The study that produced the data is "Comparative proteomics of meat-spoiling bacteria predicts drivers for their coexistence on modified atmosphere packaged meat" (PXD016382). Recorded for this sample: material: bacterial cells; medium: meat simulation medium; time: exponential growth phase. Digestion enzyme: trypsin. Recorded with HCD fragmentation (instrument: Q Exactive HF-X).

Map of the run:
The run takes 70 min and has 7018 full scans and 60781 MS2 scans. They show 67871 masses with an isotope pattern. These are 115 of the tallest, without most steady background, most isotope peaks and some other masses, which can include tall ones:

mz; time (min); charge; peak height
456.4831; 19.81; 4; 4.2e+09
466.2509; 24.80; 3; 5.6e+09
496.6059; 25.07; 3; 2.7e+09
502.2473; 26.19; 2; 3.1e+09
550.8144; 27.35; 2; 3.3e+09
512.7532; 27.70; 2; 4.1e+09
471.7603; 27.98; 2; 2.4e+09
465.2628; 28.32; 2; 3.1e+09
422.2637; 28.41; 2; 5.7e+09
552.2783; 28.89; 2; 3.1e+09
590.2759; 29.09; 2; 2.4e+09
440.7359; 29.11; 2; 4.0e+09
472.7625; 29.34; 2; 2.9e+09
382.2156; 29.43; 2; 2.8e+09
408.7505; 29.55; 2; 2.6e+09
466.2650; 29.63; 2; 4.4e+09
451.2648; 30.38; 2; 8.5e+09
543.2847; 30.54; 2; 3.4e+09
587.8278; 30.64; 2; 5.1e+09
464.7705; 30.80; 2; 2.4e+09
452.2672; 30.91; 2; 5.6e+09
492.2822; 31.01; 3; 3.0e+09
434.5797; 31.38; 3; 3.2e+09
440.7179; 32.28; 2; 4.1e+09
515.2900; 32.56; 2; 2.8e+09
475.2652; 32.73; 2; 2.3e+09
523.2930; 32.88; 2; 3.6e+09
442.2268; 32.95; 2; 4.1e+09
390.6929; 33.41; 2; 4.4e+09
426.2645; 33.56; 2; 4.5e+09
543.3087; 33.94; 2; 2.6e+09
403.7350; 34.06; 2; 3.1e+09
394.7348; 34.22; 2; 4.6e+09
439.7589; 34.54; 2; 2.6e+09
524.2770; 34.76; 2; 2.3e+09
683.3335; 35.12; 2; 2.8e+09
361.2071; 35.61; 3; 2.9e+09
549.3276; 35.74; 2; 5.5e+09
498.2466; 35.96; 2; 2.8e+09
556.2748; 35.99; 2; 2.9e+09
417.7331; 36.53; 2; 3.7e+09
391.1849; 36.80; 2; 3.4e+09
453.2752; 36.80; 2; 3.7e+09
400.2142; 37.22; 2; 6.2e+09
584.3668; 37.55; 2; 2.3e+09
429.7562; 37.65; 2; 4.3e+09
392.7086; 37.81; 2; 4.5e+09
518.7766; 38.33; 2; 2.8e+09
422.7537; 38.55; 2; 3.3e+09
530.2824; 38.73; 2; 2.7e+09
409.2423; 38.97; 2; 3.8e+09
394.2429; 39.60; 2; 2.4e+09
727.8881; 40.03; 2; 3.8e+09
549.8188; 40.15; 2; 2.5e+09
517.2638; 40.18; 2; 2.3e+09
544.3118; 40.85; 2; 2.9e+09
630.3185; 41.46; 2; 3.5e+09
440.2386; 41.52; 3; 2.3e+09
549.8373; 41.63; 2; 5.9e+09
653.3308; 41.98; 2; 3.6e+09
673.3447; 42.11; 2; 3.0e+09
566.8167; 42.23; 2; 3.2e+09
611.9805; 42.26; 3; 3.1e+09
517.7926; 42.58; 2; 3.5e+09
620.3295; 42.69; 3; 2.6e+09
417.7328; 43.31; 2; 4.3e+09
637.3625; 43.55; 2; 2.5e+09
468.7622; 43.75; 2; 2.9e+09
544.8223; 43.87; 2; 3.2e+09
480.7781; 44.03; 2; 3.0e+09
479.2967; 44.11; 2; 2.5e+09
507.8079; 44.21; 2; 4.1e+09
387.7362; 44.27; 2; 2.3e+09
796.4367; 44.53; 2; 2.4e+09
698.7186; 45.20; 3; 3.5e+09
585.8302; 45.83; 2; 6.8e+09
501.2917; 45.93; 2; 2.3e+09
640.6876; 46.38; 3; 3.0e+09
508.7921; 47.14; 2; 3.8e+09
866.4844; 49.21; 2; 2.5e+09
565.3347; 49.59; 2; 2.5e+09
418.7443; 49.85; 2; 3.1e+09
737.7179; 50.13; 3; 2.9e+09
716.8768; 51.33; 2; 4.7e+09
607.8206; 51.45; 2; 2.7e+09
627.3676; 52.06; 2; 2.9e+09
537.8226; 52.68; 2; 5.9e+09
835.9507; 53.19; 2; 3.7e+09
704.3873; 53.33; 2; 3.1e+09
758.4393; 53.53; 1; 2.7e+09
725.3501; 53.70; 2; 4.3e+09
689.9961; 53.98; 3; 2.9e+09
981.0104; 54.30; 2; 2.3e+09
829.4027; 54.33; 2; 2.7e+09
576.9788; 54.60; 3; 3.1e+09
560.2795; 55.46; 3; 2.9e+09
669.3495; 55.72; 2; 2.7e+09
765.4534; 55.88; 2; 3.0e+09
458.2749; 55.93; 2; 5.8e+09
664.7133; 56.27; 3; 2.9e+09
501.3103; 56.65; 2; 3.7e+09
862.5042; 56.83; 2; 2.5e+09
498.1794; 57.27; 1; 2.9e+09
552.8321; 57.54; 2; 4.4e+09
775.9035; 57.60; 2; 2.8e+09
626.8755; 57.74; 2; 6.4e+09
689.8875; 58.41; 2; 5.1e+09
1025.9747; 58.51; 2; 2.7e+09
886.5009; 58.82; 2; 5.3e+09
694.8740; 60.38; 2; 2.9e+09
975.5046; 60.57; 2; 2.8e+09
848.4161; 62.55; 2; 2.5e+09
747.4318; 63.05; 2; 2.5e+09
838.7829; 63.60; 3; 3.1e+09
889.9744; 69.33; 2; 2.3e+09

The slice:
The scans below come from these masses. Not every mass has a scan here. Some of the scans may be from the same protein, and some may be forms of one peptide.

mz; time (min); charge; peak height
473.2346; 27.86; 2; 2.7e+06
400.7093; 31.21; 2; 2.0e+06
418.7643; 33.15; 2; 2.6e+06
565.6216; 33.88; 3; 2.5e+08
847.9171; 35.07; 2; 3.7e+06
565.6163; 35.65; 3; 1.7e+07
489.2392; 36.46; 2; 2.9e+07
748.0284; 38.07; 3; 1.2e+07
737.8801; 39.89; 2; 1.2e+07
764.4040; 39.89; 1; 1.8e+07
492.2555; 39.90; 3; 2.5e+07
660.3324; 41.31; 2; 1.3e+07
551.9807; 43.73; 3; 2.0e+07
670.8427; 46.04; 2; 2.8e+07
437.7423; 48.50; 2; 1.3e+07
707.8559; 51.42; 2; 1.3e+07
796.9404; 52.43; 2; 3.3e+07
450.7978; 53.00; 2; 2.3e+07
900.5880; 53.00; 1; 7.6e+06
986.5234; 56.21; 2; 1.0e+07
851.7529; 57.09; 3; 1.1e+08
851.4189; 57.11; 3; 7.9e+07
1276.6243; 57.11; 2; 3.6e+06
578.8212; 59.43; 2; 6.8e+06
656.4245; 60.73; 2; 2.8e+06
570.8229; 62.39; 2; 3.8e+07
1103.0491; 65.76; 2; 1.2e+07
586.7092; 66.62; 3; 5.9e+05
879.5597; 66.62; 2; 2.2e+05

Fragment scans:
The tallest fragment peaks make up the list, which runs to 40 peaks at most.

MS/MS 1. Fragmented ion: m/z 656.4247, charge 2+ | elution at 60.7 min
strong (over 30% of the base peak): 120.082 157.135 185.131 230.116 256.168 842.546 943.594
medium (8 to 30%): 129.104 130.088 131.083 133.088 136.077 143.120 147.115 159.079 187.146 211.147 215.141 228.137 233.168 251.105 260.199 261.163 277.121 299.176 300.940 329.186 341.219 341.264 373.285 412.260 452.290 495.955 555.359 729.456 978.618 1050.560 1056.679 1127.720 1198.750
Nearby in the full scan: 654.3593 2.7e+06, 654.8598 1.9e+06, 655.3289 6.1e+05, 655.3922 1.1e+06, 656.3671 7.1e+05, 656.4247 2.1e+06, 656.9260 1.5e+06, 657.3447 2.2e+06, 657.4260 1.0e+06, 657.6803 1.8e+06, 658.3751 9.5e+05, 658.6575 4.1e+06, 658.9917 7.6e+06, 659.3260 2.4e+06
Peak assignments:
147.115: y1
260.199: y2
373.285: y3
729.456: y6
842.546: y7
943.594: y8
1056.679: y9
1127.720: y10
1198.750: y11
185.131: b2
256.168: b3
129.104: y1-H2O
130.088: y1-NH3
555.359: y10-H2O²⁺
452.290: b5-H2O
157.135: a2
187.146: LT-CO internal
215.141: LT internal
228.137: IN internal
329.186: TIN internal
ID: LAALTINELLIK
Assignment confidence: very high, 99%
Alternatives: none found
Source protein: ATP synthase epsilon chain (atpC, A0AB35FWC8)

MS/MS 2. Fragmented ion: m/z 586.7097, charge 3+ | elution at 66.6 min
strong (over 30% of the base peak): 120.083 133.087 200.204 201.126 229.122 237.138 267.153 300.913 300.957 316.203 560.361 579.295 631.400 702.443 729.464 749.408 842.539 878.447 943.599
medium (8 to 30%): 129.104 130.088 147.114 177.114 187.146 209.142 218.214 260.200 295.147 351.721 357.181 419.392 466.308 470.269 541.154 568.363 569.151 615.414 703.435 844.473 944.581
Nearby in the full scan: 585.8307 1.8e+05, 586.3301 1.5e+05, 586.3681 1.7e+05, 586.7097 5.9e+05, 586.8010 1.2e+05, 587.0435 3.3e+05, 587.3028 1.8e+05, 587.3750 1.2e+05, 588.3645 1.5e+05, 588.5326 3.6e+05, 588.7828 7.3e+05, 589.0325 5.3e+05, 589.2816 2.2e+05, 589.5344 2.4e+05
Against scan 1, the neutral mass is about 446.27 Da heavier. Recurring here: that scan's y1, y2, y6, y7 and y8. Shifted by that mass: that scan's b2 to 631.400 (b6 here), b3 to 702.443 (b7 here).
Peak assignments:
147.114: y1
260.200: y2
187.146: y3²⁺
615.414: y5
729.464: y6
842.539: y7
943.599: y8
237.138: b2
560.361: b5
631.400: b6
316.203: b6²⁺
702.443: b7
351.721: b7²⁺
129.104: y1-H2O
130.088: y1-NH3
209.142: a2
357.181: INE internal
466.308: PLLAA internal
470.269: INEL internal
ID: HVPLLAALTINELLIK
Assignment confidence: very high, 99%
Alternatives: none found
Source protein: ATP synthase epsilon chain (atpC, A0AB35FWC8)

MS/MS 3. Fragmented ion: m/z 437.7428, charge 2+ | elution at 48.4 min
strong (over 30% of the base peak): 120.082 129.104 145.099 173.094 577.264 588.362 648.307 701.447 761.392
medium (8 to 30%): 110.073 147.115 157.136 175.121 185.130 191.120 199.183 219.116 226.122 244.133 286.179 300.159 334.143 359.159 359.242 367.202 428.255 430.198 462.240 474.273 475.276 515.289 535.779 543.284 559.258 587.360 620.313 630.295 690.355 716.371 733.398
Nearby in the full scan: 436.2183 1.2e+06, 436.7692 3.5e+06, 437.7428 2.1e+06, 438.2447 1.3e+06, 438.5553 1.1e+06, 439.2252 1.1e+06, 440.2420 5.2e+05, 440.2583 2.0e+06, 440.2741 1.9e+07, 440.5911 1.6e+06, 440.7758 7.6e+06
Peak assignments:
147.115: y1
300.159: b3
129.104: y1-H2O
244.133: y4-NH3²⁺
ID: DLAAIM[Oxidation]PK
Assignment confidence: low, 40%
Alternatives: IIGEWEK, very low, 15%
Source protein: DUF2334 domain-containing protein (RAK27_11125, A0AAW9K739, Carnobacterium maltaromaticum), if the peptide is right

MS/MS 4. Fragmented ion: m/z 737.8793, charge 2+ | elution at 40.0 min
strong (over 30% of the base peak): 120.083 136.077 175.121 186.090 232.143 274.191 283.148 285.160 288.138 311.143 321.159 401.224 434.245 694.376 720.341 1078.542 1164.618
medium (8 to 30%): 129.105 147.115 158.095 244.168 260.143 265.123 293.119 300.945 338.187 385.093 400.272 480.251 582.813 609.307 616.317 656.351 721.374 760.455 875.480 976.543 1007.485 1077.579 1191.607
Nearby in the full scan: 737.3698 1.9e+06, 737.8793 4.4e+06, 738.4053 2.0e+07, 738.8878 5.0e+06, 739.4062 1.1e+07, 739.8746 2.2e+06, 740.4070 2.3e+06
Peak assignments:
147.115: y1
244.168: y2
400.272: y3
760.455: y6
875.480: y7
976.543: y8
1077.579: y9
1164.618: y10
582.813: y10²⁺
656.351: y11²⁺
311.143: b2
129.105: y1-H2O
480.251: y8-NH3²⁺
283.148: a2
120.083: immonium F
136.077: immonium Y
ID: YFSTTDNFVRPK
Assignment confidence: very high, 99%
Alternatives: none found
Source protein: Lipid II isoglutaminyl synthase (glutamine-hydrolyzing) subunit MurT (murT, A0AB35G1R1)

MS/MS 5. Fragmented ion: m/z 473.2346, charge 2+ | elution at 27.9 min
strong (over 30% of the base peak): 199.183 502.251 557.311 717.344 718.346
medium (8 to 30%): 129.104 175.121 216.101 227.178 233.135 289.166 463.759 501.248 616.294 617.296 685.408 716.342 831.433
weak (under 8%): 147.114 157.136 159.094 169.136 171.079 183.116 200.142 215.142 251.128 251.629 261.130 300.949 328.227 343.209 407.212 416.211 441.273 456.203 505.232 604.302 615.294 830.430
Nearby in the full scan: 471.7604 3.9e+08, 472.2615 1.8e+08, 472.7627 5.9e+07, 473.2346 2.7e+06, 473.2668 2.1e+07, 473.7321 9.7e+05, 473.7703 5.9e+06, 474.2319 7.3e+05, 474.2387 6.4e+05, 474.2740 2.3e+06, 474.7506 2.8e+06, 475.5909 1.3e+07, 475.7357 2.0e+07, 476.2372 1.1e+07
Peak assignments: no ion series assigned
ID: unidentified

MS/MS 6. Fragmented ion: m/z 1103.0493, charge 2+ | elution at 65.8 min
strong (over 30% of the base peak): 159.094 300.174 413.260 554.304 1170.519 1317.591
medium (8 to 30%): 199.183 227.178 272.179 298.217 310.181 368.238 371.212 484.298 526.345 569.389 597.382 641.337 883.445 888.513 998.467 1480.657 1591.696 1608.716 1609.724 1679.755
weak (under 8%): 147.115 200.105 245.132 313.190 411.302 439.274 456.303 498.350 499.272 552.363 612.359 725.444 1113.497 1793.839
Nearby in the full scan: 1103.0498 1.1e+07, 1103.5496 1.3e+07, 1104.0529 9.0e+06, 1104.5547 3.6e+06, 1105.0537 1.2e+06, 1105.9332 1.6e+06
Peak assignments:
147.115: y1
310.181: y2
554.304: y4
641.337: y5
883.445: y7
998.467: y8
1113.497: y9
1170.519: y10
1317.591: y11
1480.657: y12
1608.716: y13
1679.755: y14
227.178: b2
413.260: b3
526.345: b4
597.382: b5
725.444: b6
888.513: b7
1591.696: y13-NH3
199.183: a2
498.350: a4
569.389: a5
200.105: AQ internal
245.132: PF internal
272.179: LW-CO internal
300.174: LW internal
313.190: LAQ internal
371.212: WLA internal
484.298: LWLA internal
499.272: WLAQ internal
159.094: immonium W
1609.724: y13 13C
ID: LLWLAQYFGDDNQSPFYK
Assignment confidence: very high, 99%
Alternatives: none found
Source protein: 5'(3')-deoxyribonucleotidase (C122C_0430, A0ABM9V2N8)

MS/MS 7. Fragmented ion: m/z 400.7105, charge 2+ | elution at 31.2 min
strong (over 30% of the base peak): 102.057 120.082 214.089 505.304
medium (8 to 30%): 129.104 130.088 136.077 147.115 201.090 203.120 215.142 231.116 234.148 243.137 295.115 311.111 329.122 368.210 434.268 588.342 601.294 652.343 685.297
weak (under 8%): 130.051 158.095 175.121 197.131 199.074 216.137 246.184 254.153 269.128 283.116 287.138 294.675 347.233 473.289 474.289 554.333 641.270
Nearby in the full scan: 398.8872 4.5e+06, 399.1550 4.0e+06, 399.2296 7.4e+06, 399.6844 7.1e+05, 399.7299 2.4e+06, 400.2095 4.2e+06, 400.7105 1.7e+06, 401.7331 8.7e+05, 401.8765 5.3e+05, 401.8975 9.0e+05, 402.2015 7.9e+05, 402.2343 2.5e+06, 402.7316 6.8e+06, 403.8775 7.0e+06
Peak assignments: no ion series assigned
ID: unidentified

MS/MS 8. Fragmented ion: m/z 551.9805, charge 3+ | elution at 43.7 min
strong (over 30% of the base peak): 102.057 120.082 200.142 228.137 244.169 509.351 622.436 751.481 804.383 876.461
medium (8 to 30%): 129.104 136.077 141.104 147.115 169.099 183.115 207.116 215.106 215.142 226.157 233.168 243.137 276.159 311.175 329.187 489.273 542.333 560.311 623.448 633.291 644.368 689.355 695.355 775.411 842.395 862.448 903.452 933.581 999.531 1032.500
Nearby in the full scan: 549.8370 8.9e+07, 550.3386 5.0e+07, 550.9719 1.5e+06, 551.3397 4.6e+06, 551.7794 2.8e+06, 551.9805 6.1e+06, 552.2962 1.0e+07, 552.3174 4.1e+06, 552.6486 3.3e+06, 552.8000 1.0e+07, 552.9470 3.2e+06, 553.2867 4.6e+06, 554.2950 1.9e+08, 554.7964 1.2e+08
Peak assignments:
147.115: y1
276.159: y2
489.273: y4
560.311: y5
689.355: y6
804.383: y7
903.452: y8
1032.500: y9
226.157: b2
509.351: b5
622.436: b6
751.481: b7
129.104: y1-H2O
102.057: immonium E
ID: KPIAVLEVDEANVEK
Assignment confidence: very high, 99%
Alternatives: none found
Source protein: Lipid II isoglutaminyl synthase (glutamine-hydrolyzing) subunit MurT (murT, A0AB35G1R1)
Probably mixed in: NLTMTIADPK (2+, m/z 552.30): b2 228.137, y2 244.169, b3 329.187, y6 644.368, y7 775.411, y8 876.461

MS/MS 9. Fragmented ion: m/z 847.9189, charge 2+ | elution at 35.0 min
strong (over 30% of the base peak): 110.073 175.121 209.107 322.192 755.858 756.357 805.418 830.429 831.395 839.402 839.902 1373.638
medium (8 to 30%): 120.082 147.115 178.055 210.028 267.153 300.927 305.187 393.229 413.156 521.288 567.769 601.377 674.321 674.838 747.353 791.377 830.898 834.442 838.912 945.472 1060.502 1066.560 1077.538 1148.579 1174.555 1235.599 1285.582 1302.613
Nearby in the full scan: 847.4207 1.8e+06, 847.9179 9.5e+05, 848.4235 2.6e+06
Peak assignments:
175.121: y1
601.377: y5
945.472: y8
1060.502: y9
1174.555: y10
1302.613: y11
1373.638: y12
755.858: y13²⁺
791.377: y14²⁺
322.192: b3
393.229: b4
521.288: b5
1285.582: y11-NH3
747.353: y13-NH3²⁺
838.912: precursor-H2O²⁺
839.402: precursor-NH3²⁺
209.107: AH internal
110.073: immonium H
756.357: y13²⁺ 13C
839.902: precursor-NH3²⁺ 13C
ID: IAHAQNDN[Deamidated]NDAELLR
Assignment confidence: low, 50%
Alternatives: IAHAQNDNN[Deamidated]DAELLR, low, 45%
Source protein: ATP synthase epsilon chain (atpC, A0AB35FWC8)

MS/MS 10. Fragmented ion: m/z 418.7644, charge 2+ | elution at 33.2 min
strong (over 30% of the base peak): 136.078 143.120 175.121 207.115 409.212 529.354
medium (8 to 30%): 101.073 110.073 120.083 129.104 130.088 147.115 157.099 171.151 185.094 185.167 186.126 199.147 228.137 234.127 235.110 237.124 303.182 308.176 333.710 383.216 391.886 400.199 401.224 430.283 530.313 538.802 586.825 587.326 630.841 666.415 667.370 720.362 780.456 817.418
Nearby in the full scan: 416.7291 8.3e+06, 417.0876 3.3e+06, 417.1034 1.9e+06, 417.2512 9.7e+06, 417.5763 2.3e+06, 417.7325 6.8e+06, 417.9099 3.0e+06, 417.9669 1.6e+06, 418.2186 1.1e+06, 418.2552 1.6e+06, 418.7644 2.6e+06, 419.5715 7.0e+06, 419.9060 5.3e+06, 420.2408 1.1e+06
Peak assignments:
175.121: y1
430.283: y4
529.354: y5
666.415: y6
333.710: y6²⁺
308.176: b2
143.120: a1
110.073: immonium H
ID: [Carbamidomethyl]-IHVAAIR
Assignment confidence: high, 85%
Alternatives: none found
Source protein: ATP synthase epsilon chain (atpC, A0AB35FWC8)

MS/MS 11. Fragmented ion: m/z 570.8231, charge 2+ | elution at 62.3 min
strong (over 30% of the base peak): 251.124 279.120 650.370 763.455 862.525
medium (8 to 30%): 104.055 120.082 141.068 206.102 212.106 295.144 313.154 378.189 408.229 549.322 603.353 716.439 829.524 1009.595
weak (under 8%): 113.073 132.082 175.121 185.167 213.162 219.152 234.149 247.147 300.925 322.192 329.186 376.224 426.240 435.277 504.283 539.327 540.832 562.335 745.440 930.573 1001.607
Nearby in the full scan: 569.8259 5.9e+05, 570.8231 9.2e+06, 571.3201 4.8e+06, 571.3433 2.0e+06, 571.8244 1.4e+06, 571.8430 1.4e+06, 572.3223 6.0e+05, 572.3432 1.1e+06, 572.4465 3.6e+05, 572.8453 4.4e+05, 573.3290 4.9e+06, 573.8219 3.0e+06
Peak assignments:
175.121: y1
322.192: y2
435.277: y3
549.322: y4
650.370: y5
763.455: y6
862.525: y7
1009.595: y8
279.120: b2
378.189: b3
745.440: y6-H2O
251.124: a2
185.167: VL-CO internal
213.162: VL internal
219.152: FV-CO internal
247.147: FV internal
329.186: LTN internal
104.055: immonium M
120.082: immonium F
ID: MFVLTNIFR
Assignment confidence: very high, 99%
Alternatives: none found
Source protein: Lipid II isoglutaminyl synthase (glutamine-hydrolyzing) subunit MurT (murT, A0AB35G1R1)

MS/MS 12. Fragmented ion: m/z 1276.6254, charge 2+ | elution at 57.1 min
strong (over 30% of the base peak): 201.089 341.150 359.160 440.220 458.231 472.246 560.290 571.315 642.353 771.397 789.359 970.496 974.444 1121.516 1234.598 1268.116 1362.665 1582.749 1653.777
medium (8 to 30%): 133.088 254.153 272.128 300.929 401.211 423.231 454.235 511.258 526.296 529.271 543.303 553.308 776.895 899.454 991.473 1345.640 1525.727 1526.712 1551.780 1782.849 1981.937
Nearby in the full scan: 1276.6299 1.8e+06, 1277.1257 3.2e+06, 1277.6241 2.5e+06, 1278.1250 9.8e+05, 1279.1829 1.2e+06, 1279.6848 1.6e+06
Peak assignments:
423.231: y3
560.290: y4
789.359: y6
974.444: y8
1121.516: y9
1234.598: y10
1362.665: y11
1525.727: y12
1582.749: y13
1653.777: y14
1981.937: y17
991.473: y17²⁺
401.211: b4
472.246: b5
571.315: b6
642.353: b7
771.397: b8
899.454: b9
970.496: b10
1345.640: y11-NH3
254.153: b3-H2O
454.235: b5-H2O
553.308: b6-H2O
1268.116: precursor-NH3²⁺
201.089: AE internal
272.128: AEA internal
359.160: SAEA internal
ID: LSAEAVAEQAGYQLFGQNDHFEK
Assignment confidence: very high, 99%
Alternatives: none found
Source protein: 5'(3')-deoxyribonucleotidase (C122C_0430, A0ABM9V2N8)

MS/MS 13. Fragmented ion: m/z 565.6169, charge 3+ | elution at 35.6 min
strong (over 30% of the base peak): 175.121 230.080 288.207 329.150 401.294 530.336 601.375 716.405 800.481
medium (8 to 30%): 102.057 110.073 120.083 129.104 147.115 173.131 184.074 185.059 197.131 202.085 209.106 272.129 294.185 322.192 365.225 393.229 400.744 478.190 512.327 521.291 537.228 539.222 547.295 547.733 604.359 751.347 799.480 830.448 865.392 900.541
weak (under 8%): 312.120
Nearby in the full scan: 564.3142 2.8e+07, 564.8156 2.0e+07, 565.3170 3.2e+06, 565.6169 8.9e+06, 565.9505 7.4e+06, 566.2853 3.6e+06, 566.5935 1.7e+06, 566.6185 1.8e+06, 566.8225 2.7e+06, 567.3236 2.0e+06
Peak assignments:
175.121: y1
288.207: y2
401.294: y3
530.336: y4
601.375: y5
716.405: y6
830.448: y7
322.192: b3
393.229: b4
521.291: b5
751.347: b7
865.392: b8
547.733: b10²⁺
512.327: y4-H2O
539.222: b10-NH3²⁺
202.085: DN-CO internal
209.106: AH internal
230.080: DN internal
102.057: immonium E
110.073: immonium H
ID: IAHAQN[Deamidated]DNNDAELLR
Assignment confidence: high, 90%
Alternatives: IAHAQNDN[Deamidated]NDAELLR, very low, 5%
Source protein: ATP synthase epsilon chain (atpC, A0AB35FWC8)

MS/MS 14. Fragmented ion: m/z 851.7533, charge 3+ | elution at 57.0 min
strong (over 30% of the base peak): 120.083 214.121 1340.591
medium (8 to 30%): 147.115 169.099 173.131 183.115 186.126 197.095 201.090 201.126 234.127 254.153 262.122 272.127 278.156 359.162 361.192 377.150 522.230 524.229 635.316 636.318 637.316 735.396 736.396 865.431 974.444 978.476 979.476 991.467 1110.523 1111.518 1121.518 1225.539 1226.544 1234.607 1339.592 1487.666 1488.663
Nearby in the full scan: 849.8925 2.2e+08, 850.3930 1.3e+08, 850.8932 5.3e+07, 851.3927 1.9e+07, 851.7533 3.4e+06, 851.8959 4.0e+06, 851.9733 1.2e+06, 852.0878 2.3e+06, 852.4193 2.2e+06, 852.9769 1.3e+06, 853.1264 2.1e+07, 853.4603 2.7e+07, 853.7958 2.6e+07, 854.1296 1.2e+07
Peak assignments:
147.115: y1
974.444: y8
1121.518: y9
1234.607: y10
991.467: y17²⁺
201.126: b2
183.115: b2-H2O
254.153: b3-H2O
173.131: a2
272.127: AEA internal
359.162: SAEA internal
120.083: immonium F
ID: LSAEAVAEQAGYQLFGQNDHFEK as its M+1 isotope
Assignment confidence: high, 90%
Alternatives: none found
Source protein: 5'(3')-deoxyribonucleotidase (C122C_0430, A0ABM9V2N8)

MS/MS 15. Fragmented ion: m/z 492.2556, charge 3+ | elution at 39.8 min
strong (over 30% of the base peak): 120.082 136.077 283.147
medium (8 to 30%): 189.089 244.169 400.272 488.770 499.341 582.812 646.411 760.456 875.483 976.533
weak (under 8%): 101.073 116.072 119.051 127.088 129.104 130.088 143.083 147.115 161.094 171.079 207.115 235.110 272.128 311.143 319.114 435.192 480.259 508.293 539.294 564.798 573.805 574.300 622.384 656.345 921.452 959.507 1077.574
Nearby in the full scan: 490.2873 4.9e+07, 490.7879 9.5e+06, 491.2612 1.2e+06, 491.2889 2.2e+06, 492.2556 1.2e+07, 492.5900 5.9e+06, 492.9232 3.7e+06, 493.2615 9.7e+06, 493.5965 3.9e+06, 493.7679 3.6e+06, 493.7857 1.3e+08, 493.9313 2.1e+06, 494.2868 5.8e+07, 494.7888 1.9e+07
The same neutral mass as scan 4, at another charge and at about the same time. Recurring here: scan 4's y2, y3, y6, y7, y8, y9, y10²⁺ and y11²⁺.
Peak assignments:
147.115: y1
244.169: y2
400.272: y3
499.341: y4
646.411: y5
760.456: y6
875.483: y7
976.533: y8
488.770: y8²⁺
1077.574: y9
539.294: y9²⁺
582.812: y10²⁺
656.345: y11²⁺
311.143: b2
129.104: y1-H2O
130.088: y1-NH3
959.507: y8-NH3
480.259: y8-NH3²⁺
573.805: y10-H2O²⁺
574.300: y10-NH3²⁺
283.147: a2
161.094: ST-CO internal
171.079: ST-H2O internal
189.089: ST internal
207.115: FS-CO internal
235.110: FS internal
120.082: immonium F
136.077: immonium Y
ID: YFSTTDNFVRPK
Assignment confidence: very high, 99%
Alternatives: none found
Source protein: Lipid II isoglutaminyl synthase (glutamine-hydrolyzing) subunit MurT (murT, A0AB35G1R1)

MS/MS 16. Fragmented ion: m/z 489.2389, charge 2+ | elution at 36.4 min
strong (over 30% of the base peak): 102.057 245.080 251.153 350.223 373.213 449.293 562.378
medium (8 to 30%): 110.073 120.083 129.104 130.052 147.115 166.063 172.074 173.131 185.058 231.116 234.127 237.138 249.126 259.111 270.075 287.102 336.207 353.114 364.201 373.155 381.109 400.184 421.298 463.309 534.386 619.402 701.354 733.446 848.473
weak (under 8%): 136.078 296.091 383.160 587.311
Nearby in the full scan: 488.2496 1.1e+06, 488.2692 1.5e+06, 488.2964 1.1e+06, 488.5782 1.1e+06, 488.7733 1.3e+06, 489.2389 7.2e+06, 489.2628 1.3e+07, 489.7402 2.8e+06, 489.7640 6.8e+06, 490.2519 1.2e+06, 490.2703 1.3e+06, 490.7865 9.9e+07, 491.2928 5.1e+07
Peak assignments:
147.115: y1
373.213: y3
587.311: y5
701.354: y6
259.111: b2-H2O
373.155: b3-H2O
102.057: a1
249.126: a2
120.083: immonium F
ID: EFNVDPEK
Assignment confidence: high, 95%
Alternatives: none found
Source protein: Lipid II isoglutaminyl synthase (glutamine-hydrolyzing) subunit MurT (murT, A0AB35G1R1)

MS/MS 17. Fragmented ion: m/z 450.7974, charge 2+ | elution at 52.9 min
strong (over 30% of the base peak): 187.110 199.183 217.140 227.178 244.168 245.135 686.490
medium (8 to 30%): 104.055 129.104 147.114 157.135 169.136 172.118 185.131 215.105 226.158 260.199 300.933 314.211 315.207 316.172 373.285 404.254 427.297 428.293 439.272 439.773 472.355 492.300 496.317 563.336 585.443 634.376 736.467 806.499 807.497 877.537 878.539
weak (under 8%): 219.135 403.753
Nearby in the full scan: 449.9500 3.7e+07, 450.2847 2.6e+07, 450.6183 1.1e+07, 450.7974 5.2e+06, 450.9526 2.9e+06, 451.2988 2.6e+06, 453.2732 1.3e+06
Peak assignments:
147.114: y1
260.199: y2
373.285: y3
472.355: y4
585.443: y5
686.490: y6
215.105: b2
129.104: y1-H2O
736.467: b7-H2O
187.110: a2
314.211: VTI internal
427.297: TIVL internal
ID: DVTIVLIK
Assignment confidence: very high, 99%
Alternatives: none found
Source protein: Lipid II isoglutaminyl synthase (glutamine-hydrolyzing) subunit MurT (murT, A0AB35G1R1)
Probably mixed in: LLMLAAGHILAPK (3+, m/z 449.95): b2 227.178, y2 244.168, y3 315.207, y4 428.293, y8 806.499, y9 877.537

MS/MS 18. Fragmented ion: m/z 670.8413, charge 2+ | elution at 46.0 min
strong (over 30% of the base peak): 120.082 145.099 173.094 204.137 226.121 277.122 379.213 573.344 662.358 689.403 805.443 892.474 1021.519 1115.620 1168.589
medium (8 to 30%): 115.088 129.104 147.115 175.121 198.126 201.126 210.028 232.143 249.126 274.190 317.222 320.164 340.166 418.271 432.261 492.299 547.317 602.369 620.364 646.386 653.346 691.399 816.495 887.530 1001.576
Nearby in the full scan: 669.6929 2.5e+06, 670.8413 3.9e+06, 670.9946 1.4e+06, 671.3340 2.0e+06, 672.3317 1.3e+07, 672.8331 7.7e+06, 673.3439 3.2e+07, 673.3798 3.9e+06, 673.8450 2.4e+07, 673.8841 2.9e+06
Peak assignments:
175.121: y1
232.143: y2
379.213: y3
492.299: y4
620.364: y5
691.399: y6
805.443: y7
892.474: y8
1021.519: y9
1168.589: y10
173.094: b2
320.164: b3
145.099: a2
249.126: FE-CO internal
277.122: FE internal
120.082: immonium F
ID: TAFESNAQIFGR
Assignment confidence: very high, 99%
Alternatives: none found
Source protein: Lipid II isoglutaminyl synthase (glutamine-hydrolyzing) subunit MurT (murT, A0AB35G1R1)

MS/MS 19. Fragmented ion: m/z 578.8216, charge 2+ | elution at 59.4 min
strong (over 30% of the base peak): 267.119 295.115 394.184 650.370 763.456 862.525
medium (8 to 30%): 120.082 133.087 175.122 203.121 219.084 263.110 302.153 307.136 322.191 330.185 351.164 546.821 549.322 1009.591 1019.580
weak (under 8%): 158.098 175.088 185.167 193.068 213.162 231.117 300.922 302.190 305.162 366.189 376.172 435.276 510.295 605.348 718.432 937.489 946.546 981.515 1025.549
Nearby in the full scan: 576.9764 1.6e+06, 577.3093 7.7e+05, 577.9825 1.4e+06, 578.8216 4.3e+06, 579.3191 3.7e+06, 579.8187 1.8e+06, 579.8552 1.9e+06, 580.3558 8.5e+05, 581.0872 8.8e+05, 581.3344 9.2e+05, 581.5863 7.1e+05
Relative to scan 11, this peptide measures about 16.00 Da heavier. Recurring here: scan 11's y1, y2, y3, y4, y5, y6, y7 and y8. Shifted by that mass: that scan's b2 to 295.115, b3 to 394.184.
Peak assignments:
175.122: y1
322.191: y2
435.276: y3
549.322: y4
650.370: y5
763.456: y6
862.525: y7
1009.591: y8
295.115: b2
394.184: b3
305.162: y2-NH3
231.117: b2-CH4SO
330.185: b3-CH4SO
376.172: b3-H2O
267.119: a2
366.189: a3
546.821: precursor-CH4SO²⁺
185.167: VL-CO internal
213.162: VL internal
120.082: immonium F
ID: M[Oxidation]FVLTNIFR
Assignment confidence: very high, 99%
Alternatives: none found
Source protein: Lipid II isoglutaminyl synthase (glutamine-hydrolyzing) subunit MurT (murT, A0AB35G1R1)

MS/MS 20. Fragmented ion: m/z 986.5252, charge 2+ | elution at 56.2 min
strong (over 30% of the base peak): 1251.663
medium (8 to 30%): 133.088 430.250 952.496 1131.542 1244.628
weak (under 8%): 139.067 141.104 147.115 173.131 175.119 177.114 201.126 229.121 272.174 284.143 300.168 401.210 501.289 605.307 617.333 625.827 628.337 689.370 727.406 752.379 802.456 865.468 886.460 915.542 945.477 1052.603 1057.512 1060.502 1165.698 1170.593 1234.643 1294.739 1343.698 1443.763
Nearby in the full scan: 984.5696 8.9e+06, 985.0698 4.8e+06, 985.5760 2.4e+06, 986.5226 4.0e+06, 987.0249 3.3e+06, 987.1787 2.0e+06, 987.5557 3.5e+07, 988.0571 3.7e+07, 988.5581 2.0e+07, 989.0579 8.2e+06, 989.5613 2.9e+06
Peak assignments:
147.115: y1
430.250: y3
501.289: y4
689.370: y6
802.456: y7
915.542: y8
1052.603: y9
1165.698: y10
1294.739: y11
886.460: y15²⁺
201.126: b2
401.210: b4
1057.512: b9
1170.593: b10
173.131: a2
ID: SLAENYELHILSTAPWK
Assignment confidence: very high, 99%
Alternatives: none found
Source protein: 5'(3')-deoxyribonucleotidase (C122C_0430, A0ABM9V2N8)
Probably mixed in: DIATQVVIADAQEDDVLR (2+, m/z 986.02): b2 229.121, y5 617.333, b6 628.337, b7 727.406, y8 945.477, y9 1060.502, y10 1131.542, y11 1244.628, y12 1343.698

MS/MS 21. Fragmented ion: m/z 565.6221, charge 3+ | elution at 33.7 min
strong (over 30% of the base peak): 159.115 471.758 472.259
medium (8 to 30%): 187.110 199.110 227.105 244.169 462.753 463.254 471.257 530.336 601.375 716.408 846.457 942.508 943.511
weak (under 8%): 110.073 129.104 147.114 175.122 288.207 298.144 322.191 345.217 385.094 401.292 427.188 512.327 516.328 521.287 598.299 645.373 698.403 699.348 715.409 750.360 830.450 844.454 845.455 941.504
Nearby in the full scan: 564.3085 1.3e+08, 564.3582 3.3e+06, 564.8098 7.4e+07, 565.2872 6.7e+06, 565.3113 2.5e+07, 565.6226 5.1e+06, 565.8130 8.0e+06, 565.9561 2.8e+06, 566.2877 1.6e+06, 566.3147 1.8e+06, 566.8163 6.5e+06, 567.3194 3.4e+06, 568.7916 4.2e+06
Peak assignments:
175.122: y1
288.207: y2
401.292: y3
530.336: y4
601.375: y5
716.408: y6
830.450: y7
322.191: b3
521.287: b5
750.360: b7
512.327: y4-H2O
110.073: immonium H
ID: IAHAQNDNNDAELLR as its M+1 isotope
Assignment confidence: high, 90%
Alternatives: none found
Source protein: ATP synthase epsilon chain (atpC, A0AB35FWC8)

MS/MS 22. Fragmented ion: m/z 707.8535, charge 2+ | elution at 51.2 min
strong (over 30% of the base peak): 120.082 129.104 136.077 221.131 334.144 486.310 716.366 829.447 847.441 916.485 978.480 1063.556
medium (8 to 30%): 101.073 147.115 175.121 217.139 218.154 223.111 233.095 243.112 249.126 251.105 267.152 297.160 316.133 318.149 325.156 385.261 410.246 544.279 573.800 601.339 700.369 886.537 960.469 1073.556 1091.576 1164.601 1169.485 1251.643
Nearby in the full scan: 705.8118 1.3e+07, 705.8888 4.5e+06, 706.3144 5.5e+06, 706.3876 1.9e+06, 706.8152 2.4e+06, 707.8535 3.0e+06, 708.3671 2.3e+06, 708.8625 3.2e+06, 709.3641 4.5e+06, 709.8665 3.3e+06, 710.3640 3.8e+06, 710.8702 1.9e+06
Peak assignments:
175.121: y1
385.261: y3
486.310: y4
601.339: y5
716.366: y6
829.447: y7
916.485: y8
1063.556: y9
1164.601: y10
1251.643: y11
251.105: b2
573.800: y10-H2O²⁺
233.095: b2-H2O
334.144: b3-H2O
223.111: a2
221.131: TF-CO internal
249.126: TF internal
120.082: immonium F
136.077: immonium Y
ID: YSTFSIDDTPLR
Assignment confidence: very high, 99%
Alternatives: none found
Source protein: Lipid II isoglutaminyl synthase (glutamine-hydrolyzing) subunit MurT (murT, A0AB35G1R1)

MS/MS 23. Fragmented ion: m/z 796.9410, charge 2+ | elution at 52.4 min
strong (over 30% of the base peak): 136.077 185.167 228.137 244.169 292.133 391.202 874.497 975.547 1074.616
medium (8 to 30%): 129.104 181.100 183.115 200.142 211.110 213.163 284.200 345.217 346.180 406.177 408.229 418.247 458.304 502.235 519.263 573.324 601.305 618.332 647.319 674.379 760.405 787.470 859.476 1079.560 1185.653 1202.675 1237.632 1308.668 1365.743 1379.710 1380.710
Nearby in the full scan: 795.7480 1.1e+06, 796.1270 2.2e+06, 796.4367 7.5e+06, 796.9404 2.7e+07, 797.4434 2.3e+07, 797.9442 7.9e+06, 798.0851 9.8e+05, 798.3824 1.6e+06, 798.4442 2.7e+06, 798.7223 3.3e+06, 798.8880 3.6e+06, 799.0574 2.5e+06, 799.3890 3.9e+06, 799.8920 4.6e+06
Peak assignments:
244.169: y2
345.217: y3
458.304: y4
674.379: y6
787.470: y7
874.497: y8
975.547: y9
1074.616: y10
1202.675: y11
1365.743: y12
228.137: b2
391.202: b3
519.263: b4
618.332: b5
129.104: y1-H2O
1185.653: y11-NH3
211.110: b2-NH3
502.235: b4-NH3
601.305: b5-NH3
200.142: a2
292.133: YQ internal
406.177: NYQ internal
136.077: immonium Y
ID: LNYQVTSITDLTPK
Assignment confidence: very high, 99%
Alternatives: none found
Source protein: Lipid II isoglutaminyl synthase (glutamine-hydrolyzing) subunit MurT (murT, A0AB35G1R1)
Probably mixed in: IVAAGTGYVLNDGSVR (2+, m/z 796.44): b2 213.163, b3 284.200, y4 418.247, y6 647.319, y7 760.405, y8 859.476, y10 1079.560, y12 1237.632, y13 1308.668, y14 1379.710

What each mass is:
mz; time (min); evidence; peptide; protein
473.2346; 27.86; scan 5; unknown; -
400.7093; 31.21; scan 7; unknown; -
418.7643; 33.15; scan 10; [Carbamidomethyl]-IHVAAIR; atpC
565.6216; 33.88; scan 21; IAHAQNDNNDAELLR as its M+1 isotope; atpC
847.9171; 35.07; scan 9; IAHAQNDN[Deamidated]NDAELLR (site uncertain); atpC
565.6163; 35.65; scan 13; IAHAQN[Deamidated]DNNDAELLR (site uncertain); atpC
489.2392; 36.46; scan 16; EFNVDPEK; murT
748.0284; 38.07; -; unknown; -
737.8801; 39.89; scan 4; YFSTTDNFVRPK; murT
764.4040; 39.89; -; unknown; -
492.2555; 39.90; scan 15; YFSTTDNFVRPK; murT
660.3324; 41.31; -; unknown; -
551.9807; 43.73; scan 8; KPIAVLEVDEANVEK; murT
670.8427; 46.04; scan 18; TAFESNAQIFGR; murT
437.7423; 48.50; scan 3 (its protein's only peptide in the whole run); DLAAIM[Oxidation]PK (only a guess); DUF2334 domain-containing protein (A0AAW9K739), if the peptide is right (rests on one peptide)
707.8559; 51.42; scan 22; YSTFSIDDTPLR; murT
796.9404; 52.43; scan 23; LNYQVTSITDLTPK; murT
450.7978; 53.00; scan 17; DVTIVLIK; murT
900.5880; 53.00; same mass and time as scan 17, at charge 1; DVTIVLIK; murT
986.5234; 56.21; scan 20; SLAENYELHILSTAPWK; 5'(3')-deoxyribonucleotidase (A0ABM9V2N8)
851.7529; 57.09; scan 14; LSAEAVAEQAGYQLFGQNDHFEK as its M+1 isotope; 5'(3')-deoxyribonucleotidase (A0ABM9V2N8)
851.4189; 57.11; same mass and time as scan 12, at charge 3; LSAEAVAEQAGYQLFGQNDHFEK; 5'(3')-deoxyribonucleotidase (A0ABM9V2N8)
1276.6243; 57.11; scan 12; LSAEAVAEQAGYQLFGQNDHFEK; 5'(3')-deoxyribonucleotidase (A0ABM9V2N8)
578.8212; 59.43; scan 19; M[Oxidation]FVLTNIFR; murT
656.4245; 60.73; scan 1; LAALTINELLIK; atpC
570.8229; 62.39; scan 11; MFVLTNIFR; murT
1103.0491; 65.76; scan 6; LLWLAQYFGDDNQSPFYK; 5'(3')-deoxyribonucleotidase (A0ABM9V2N8)
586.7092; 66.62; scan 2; HVPLLAALTINELLIK; atpC
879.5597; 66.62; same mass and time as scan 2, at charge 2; HVPLLAALTINELLIK; atpC

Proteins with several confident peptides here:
- Scans 1, 2, 9, 10, 13 and 21: 4 peptides of ATP synthase epsilon chain (atpC, A0AB35FWC8). These scans cover residues 48-63, 114-128 and 140-146 of its 149 residues.
- Scans 4, 8, 11, 15, 16, 17, 18, 19, 22 and 23: 8 peptides of Lipid II isoglutaminyl synthase (glutamine-hydrolyzing) subunit MurT (murT, A0AB35G1R1). These scans cover residues 109-123, 132-140, 233-270, 291-298, 301-312 and 322-329 of its 452 residues.
- Scans 6, 12, 14 and 20: 3 peptides of 5'(3')-deoxyribonucleotidase (C122C_0430, A0ABM9V2N8). These scans cover residues 57-73, 82-99 and 172-194 of its 198 residues.